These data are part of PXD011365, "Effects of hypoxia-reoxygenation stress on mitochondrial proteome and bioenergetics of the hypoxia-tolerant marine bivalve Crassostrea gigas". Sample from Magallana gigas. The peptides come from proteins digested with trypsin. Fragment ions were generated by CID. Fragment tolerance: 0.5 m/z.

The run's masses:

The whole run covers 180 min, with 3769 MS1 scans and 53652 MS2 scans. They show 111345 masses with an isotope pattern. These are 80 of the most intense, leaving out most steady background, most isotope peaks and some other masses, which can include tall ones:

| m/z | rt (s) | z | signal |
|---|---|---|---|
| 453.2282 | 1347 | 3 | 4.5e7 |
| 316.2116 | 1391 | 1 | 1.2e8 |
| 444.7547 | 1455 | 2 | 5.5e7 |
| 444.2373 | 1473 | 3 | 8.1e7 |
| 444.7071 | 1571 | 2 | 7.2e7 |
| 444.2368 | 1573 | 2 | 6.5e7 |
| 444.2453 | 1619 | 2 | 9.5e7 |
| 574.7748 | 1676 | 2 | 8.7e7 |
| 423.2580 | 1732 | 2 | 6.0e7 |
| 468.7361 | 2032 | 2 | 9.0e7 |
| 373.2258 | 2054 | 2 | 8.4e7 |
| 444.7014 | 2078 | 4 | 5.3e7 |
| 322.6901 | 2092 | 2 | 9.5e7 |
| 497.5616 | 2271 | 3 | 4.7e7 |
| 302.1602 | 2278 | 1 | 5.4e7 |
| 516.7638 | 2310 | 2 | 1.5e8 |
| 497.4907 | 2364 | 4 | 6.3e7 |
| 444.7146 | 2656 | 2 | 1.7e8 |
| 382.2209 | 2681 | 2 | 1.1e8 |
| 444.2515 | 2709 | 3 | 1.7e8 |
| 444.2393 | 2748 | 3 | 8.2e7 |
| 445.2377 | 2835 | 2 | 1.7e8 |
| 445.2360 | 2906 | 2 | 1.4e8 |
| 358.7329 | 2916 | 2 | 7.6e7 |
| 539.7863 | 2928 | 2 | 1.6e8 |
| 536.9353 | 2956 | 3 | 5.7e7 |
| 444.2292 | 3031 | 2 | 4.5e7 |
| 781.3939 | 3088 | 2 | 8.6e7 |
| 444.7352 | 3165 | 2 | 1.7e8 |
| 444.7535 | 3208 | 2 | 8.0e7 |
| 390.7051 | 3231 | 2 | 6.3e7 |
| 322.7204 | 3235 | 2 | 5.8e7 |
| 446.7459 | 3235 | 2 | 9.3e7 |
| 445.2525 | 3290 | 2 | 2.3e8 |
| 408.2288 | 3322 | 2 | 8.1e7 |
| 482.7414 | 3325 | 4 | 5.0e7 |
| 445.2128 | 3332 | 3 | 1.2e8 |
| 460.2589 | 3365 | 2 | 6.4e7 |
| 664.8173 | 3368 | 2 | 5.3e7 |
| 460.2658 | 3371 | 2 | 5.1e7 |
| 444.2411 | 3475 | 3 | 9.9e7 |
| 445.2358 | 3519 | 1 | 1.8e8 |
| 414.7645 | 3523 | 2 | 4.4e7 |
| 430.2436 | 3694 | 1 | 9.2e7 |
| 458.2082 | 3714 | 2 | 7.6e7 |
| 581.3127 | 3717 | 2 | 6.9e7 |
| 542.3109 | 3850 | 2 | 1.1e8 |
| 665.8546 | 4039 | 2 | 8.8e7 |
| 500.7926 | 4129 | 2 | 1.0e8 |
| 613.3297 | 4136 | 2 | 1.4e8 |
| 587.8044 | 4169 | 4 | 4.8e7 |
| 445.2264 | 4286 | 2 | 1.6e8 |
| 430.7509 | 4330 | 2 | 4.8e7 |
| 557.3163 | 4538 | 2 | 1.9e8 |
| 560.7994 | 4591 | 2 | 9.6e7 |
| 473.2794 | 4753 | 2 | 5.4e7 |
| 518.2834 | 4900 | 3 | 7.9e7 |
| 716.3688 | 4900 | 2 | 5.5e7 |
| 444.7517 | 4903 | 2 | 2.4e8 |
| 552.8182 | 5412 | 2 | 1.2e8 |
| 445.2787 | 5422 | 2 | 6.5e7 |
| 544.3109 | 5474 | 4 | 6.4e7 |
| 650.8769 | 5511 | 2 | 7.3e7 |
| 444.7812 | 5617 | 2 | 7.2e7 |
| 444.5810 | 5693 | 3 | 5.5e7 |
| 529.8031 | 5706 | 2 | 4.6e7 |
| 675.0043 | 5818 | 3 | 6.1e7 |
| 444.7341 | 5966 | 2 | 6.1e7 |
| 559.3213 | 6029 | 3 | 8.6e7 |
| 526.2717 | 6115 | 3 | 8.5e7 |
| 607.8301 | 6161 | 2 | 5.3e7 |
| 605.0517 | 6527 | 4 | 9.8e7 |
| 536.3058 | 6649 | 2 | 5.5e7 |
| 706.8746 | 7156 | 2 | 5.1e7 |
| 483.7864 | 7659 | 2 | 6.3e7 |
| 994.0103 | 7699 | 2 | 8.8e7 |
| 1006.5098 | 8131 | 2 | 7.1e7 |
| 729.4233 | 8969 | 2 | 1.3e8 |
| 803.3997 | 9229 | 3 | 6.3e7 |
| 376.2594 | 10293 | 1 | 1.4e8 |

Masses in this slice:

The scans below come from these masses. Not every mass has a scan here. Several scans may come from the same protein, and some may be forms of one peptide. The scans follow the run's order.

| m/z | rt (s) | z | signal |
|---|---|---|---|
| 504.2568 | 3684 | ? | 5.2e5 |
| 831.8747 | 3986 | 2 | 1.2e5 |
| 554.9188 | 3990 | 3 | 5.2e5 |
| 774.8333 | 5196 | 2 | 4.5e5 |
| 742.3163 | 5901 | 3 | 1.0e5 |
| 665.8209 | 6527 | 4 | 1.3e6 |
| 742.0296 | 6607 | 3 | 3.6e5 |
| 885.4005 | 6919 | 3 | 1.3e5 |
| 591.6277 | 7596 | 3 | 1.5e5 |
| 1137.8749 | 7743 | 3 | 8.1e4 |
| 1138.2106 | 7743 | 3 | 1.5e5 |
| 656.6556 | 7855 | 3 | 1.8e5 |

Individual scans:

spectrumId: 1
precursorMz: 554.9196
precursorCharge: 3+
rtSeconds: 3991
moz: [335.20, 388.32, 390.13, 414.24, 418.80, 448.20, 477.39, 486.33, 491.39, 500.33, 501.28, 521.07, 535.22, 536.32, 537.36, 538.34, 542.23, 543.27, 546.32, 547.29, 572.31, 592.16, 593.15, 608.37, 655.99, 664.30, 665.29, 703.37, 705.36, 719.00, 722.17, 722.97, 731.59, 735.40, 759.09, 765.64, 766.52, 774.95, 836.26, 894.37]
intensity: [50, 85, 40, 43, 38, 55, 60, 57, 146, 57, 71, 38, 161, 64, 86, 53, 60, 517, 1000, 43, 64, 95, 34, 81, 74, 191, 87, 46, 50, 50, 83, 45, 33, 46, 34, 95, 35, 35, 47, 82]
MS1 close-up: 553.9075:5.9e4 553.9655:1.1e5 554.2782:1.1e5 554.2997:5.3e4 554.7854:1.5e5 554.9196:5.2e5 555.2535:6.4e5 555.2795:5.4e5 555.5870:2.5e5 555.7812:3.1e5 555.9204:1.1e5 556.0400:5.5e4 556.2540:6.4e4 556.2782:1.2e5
Fragment ions:
335.20 y2
448.20 y3
535.22 y4
664.30 y5
414.24 y6²⁺
735.40 b6
836.26 b7
418.80 b7²⁺
500.33 b8²⁺
608.37 b10²⁺
491.39 b8-H2O²⁺
536.32 y4+i
665.29 y5+i
Best candidate: KSDEFQTYESLC[+57.0215]R 99%
Protein: procollagen-proline 4-dioxygenase (A0A8W8ILA0, Magallana gigas)

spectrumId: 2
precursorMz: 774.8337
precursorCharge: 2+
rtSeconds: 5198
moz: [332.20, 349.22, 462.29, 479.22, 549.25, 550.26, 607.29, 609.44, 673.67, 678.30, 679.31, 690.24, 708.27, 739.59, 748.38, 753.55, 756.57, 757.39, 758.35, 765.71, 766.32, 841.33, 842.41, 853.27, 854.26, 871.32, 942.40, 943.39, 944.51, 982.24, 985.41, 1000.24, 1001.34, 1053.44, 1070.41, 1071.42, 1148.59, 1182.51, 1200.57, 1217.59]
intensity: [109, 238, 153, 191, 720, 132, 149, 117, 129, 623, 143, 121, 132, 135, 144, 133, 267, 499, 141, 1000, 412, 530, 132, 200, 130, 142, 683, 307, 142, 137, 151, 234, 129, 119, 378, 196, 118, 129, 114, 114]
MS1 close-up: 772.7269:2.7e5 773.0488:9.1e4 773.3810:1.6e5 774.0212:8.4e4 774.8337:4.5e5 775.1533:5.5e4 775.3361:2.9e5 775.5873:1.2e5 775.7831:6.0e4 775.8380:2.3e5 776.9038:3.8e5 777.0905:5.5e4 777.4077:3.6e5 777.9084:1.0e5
Fragment ions:
349.22 y2
462.29 y3
549.25 y4
678.30 y5
841.33 y6
942.40 y7
1070.41 y8
1217.59 y9
609.44 y9²⁺
479.22 b4
607.29 b5
708.27 b6
871.32 b7
1000.24 b8
1200.57 b10
1053.44 y8-NH3
690.24 b6-H2O
853.27 b7-H2O
982.24 b8-H2O
1182.51 b10-H2O
332.20 b3 or y2-NH3
765.71 precursor-H2O²⁺
550.26 y4+i
679.31 y5+i
842.41 y6+i
943.39 y7+i
1001.34 b8+i
1071.42 y8+i
Best candidate: SDEFQTYESLC[+71.0371]R 75%; anything else 25%
Protein: procollagen-proline 4-dioxygenase (A0A8W8ILA0, Magallana gigas), if the peptide is right

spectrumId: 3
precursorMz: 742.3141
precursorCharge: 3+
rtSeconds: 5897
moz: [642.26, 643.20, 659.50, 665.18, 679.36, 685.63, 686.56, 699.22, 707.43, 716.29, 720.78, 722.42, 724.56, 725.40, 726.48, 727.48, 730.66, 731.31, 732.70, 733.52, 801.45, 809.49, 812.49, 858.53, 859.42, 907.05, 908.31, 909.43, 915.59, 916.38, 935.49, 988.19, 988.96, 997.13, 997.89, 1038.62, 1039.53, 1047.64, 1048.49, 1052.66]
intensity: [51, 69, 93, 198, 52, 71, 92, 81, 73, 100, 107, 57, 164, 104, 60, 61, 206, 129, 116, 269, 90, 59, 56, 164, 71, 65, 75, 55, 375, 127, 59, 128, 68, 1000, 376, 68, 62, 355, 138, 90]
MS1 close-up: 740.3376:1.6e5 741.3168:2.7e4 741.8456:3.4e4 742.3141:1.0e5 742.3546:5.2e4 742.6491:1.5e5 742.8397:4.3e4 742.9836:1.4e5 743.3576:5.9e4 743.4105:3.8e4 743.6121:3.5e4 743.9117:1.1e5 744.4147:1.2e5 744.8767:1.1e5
Fragment ions:
908.31 y7
686.56 y10²⁺
801.45 y12²⁺
858.53 y13²⁺
915.59 y14²⁺
997.13 y15²⁺
665.18 y15³⁺
1047.64 y16²⁺
659.50 b10²⁺
909.43 y7+i
Best candidate: MTYNNDDYYHTTLWMEK 99%
Protein: procollagen-proline 4-dioxygenase (A0A8W8ILA0, Magallana gigas)

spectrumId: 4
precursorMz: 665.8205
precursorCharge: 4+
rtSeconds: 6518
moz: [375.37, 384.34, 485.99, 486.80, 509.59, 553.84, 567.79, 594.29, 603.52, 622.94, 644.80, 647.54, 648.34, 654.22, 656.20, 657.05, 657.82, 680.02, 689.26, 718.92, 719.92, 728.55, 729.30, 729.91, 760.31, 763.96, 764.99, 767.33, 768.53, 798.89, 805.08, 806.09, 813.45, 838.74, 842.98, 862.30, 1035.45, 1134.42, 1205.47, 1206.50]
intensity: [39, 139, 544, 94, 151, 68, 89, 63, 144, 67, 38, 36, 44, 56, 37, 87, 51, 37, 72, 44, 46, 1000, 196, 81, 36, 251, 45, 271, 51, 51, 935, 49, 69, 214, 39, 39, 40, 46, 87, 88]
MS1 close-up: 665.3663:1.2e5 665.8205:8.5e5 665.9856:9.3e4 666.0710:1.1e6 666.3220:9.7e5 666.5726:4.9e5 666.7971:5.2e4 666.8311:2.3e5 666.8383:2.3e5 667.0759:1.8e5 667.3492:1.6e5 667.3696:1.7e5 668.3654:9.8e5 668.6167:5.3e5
Fragment ions:
767.33 y7
384.34 y7²⁺
622.94 y11²⁺
680.02 y12²⁺
728.55 y13²⁺
485.99 y13³⁺
763.96 y14²⁺
813.45 y15²⁺
1206.50 y21²⁺
805.08 y21³⁺
1035.45 b8
1134.42 b9
567.79 b9²⁺
1205.47 b10
603.52 b10²⁺
760.31 b6-H2O
509.59 y14³⁺ or b8-H2O²⁺
838.74 y22³⁺ or b22³⁺
Best candidate: FTLDWDKEVAPNFQSDPESAVHK 90%
Protein: procollagen-proline 4-dioxygenase (A0A8W8ILA0, Magallana gigas)

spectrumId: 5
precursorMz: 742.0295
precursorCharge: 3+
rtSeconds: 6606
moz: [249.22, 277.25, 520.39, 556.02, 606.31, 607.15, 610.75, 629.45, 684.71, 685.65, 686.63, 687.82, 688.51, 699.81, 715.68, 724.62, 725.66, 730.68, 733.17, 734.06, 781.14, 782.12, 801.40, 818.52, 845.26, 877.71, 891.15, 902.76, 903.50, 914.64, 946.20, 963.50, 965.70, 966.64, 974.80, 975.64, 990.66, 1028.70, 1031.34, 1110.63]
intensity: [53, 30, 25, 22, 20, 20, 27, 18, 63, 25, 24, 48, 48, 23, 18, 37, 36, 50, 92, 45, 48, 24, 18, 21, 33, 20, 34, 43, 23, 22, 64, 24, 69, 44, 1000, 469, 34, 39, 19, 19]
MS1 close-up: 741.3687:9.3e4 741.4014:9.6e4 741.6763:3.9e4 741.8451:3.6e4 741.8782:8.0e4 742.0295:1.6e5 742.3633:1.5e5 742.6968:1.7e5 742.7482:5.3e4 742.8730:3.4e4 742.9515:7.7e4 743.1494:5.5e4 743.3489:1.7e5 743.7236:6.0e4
Fragment ions:
801.40 y7
914.64 y8
1110.63 y10
556.02 y10²⁺
781.14 y13²⁺
845.26 y14²⁺
902.76 y15²⁺
946.20 y16²⁺
974.80 y17²⁺
277.25 b2
249.22 a2
Best candidate: YIGSDQWYTPVLADHTVMK 99%
Protein: Sodium/potassium-transporting ATPase subunit beta-2 (A0A8W8JAY3, Magallana gigas)

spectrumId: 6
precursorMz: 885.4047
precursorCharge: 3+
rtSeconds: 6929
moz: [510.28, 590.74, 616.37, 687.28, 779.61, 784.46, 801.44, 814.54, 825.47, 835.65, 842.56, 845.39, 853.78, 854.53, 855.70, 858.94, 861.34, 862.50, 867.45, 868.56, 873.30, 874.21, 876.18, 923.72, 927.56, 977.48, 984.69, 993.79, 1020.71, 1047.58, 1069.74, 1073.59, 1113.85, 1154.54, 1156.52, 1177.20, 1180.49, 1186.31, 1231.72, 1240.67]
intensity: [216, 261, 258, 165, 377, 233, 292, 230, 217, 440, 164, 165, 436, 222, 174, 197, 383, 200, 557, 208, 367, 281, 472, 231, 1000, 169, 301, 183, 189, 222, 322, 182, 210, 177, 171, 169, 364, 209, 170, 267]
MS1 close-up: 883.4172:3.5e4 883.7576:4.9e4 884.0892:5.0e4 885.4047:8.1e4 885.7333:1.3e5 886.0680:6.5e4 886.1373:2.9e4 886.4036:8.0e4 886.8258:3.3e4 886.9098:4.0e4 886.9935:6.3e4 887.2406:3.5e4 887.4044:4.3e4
Fragment ions:
510.28 y4
825.47 y7
1180.49 y10
814.54 y14²⁺
927.56 y16²⁺
984.69 y17²⁺
1069.74 y19²⁺
616.37 b5
687.28 b6
801.44 b7
1154.54 b20²⁺
1240.67 b22²⁺
784.46 b7-NH3
1156.52 b10-H2O
1231.72 b22-H2O²⁺ or b11
Best candidate: C[+57.0215]VAWVANPEFGENPEESDIYTAR 90%
Protein: Sodium/potassium-transporting ATPase subunit beta-2 (A0A8W8JAY3, Magallana gigas)

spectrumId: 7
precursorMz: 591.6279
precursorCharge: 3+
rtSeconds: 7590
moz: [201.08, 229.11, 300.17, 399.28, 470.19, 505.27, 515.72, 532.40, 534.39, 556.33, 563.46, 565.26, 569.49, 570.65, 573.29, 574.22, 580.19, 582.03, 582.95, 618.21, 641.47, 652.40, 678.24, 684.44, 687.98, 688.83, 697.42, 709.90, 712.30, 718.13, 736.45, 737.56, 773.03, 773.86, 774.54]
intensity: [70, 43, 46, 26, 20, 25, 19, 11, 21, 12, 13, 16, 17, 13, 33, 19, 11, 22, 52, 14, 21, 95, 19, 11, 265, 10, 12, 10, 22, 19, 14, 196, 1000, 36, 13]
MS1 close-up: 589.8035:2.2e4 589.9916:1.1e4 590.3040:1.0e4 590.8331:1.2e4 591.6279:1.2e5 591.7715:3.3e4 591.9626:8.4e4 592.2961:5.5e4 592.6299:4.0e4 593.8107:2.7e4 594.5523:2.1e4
Fragment ions:
534.39 y4
652.40 y10²⁺
687.98 y11²⁺
737.56 y12²⁺
773.03 y13²⁺
229.11 b2
300.17 b3
399.28 b4
201.08 a2
Best candidate: DIAVAIQDYIHEEEK 99%
Protein: procollagen-proline 4-dioxygenase (A0A8W8ILA0, Magallana gigas)

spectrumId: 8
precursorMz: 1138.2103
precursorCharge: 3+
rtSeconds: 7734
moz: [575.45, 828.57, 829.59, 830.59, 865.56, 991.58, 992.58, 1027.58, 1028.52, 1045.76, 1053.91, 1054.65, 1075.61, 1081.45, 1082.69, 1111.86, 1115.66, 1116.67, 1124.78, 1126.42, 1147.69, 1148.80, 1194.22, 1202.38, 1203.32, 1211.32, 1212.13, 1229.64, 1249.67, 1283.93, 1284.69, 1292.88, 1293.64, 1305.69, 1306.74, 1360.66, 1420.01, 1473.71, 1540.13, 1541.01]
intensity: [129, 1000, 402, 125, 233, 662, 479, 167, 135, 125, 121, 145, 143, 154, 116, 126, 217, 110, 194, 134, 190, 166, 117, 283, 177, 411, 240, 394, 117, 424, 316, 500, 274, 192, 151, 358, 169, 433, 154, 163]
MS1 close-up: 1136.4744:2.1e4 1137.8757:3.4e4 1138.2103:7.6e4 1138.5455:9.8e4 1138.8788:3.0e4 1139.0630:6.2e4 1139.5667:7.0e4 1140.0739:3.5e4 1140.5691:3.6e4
Fragment ions:
575.45 y5
828.57 y8
991.58 y9
1147.69 y11
1305.69 y13
1540.13 y28²⁺
1081.45 y29³⁺
1229.64 b11
1053.91 b18²⁺
1211.32 b22²⁺
1292.88 b23²⁺
1360.66 b25-H2O²⁺ or y25-H2O²⁺
829.59 y8+i
992.58 y9+i
1148.80 y11+i
1306.74 y13+i
Best candidate: VAYPENAFLHSDNEQEDFGTGVYPGVSIISR with an M+1 precursor 65%; VAYPEN[+0.9840]AFLHSDNEQEDFGTGVYPGVSIISR 5%; VAYPENAFLHSDN[+0.9840]EQEDFGTGVYPGVSIISR 5%; anything else 25%
Protein: Sodium/potassium-transporting ATPase subunit beta-2 (A0A8W8JAY3, Magallana gigas), if the peptide is right

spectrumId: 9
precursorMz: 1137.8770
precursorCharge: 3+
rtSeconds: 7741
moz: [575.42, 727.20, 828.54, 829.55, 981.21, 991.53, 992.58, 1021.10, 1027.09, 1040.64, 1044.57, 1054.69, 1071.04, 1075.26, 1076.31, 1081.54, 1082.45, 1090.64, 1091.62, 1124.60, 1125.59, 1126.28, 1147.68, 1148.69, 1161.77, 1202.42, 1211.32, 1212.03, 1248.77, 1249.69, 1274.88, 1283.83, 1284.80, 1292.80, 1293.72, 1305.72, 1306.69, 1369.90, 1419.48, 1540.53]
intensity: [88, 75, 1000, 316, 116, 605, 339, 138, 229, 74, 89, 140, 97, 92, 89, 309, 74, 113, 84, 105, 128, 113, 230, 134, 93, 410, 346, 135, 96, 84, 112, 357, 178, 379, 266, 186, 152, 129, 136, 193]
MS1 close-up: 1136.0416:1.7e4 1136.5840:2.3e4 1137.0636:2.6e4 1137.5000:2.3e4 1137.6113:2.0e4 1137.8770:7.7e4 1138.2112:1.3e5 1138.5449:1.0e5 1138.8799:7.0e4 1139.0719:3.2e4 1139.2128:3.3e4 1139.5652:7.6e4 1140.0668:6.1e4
Fragment ions:
575.42 y5
828.54 y8
991.53 y9
1090.64 y10
1147.68 y11
1248.77 y12
1305.72 y13
1027.09 y28³⁺
1081.54 y29³⁺
1161.77 b21²⁺
1211.32 b22²⁺
1292.80 b23²⁺
1419.48 b26²⁺
1125.59 b10-NH3
1283.83 b23-H2O²⁺
1124.60 b10-H2O or b20-NH3²⁺
1369.90 y25²⁺ or b25²⁺
829.55 y8+i
992.58 y9+i
1091.62 y10+i
1148.69 y11+i
1249.69 y12+i
1306.69 y13+i
Best candidate: VAYPENAFLHSDNEQEDFGTGVYPGVSIISR 90%
Protein: Sodium/potassium-transporting ATPase subunit beta-2 (A0A8W8JAY3, Magallana gigas)

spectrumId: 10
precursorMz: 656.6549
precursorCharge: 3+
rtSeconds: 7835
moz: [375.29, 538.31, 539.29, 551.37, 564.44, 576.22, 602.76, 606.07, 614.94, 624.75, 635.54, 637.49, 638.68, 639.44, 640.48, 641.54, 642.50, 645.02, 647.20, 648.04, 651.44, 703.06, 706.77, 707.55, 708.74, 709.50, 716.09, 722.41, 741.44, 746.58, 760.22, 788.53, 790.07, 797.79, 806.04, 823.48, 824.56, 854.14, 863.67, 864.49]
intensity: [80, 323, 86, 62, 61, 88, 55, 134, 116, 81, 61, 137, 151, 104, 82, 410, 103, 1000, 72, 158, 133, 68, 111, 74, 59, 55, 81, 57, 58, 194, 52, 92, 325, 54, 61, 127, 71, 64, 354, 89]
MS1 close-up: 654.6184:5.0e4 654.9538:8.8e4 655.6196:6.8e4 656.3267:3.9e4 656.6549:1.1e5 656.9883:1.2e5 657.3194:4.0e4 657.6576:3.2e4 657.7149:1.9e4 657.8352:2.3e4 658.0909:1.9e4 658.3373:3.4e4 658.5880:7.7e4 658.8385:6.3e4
Fragment ions:
375.29 y3
538.31 y4
651.44 y5
722.41 y6
823.48 y7
637.49 y11²⁺
703.06 y12²⁺
746.58 y13²⁺
790.07 y14²⁺
863.67 y15²⁺
576.22 y15³⁺
716.09 b13²⁺
797.79 b14²⁺
614.94 b11-H2O²⁺
788.53 b14-H2O²⁺
539.29 y4+i
824.56 y7+i
Best candidate: ELFSSMAHLETALYAER 99%
Protein: procollagen-proline 4-dioxygenase (A0A8W8ILA0, Magallana gigas)

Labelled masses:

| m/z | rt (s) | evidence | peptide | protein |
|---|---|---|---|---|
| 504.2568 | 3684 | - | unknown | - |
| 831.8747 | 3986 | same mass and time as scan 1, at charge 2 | KSDEFQTYESLC[+57.0215]R | procollagen-proline 4-dioxygenase (A0A8W8ILA0) |
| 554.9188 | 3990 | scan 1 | KSDEFQTYESLC[+57.0215]R | procollagen-proline 4-dioxygenase (A0A8W8ILA0) |
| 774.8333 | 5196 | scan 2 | SDEFQTYESLC[+71.0371]R (uncertain) | procollagen-proline 4-dioxygenase (A0A8W8ILA0), if the peptide is right |
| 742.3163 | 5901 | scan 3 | MTYNNDDYYHTTLWMEK | procollagen-proline 4-dioxygenase (A0A8W8ILA0) |
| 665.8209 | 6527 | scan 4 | FTLDWDKEVAPNFQSDPESAVHK | procollagen-proline 4-dioxygenase (A0A8W8ILA0) |
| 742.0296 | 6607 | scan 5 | YIGSDQWYTPVLADHTVMK | Sodium/potassium-transporting ATPase subunit beta-2 (A0A8W8JAY3) |
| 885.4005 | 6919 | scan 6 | C[+57.0215]VAWVANPEFGENPEESDIYTAR | Sodium/potassium-transporting ATPase subunit beta-2 (A0A8W8JAY3) |
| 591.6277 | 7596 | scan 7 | DIAVAIQDYIHEEEK | procollagen-proline 4-dioxygenase (A0A8W8ILA0) |
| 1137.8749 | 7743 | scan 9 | VAYPENAFLHSDNEQEDFGTGVYPGVSIISR | Sodium/potassium-transporting ATPase subunit beta-2 (A0A8W8JAY3) |
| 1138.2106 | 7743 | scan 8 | VAYPENAFLHSDNEQEDFGTGVYPGVSIISR with an M+1 precursor (uncertain) | Sodium/potassium-transporting ATPase subunit beta-2 (A0A8W8JAY3), if the peptide is right |
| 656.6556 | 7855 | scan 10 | ELFSSMAHLETALYAER | procollagen-proline 4-dioxygenase (A0A8W8ILA0) |

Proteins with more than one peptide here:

- Scans 1, 3, 4, 7 and 10: 5 peptides of procollagen-proline 4-dioxygenase (A0A8W8ILA0, Magallana gigas). These scans cover residues 20-51, 91-113, 173-189 and 359-371 of its 630 residues. Scan 2 may belong here too.
- Scans 5, 6 and 9: 3 peptides of Sodium/potassium-transporting ATPase subunit beta-2 (A0A8W8JAY3, Magallana gigas). These scans cover residues 8-38, 238-256 and 303-325 of its 332 residues. Scan 8 may belong here too.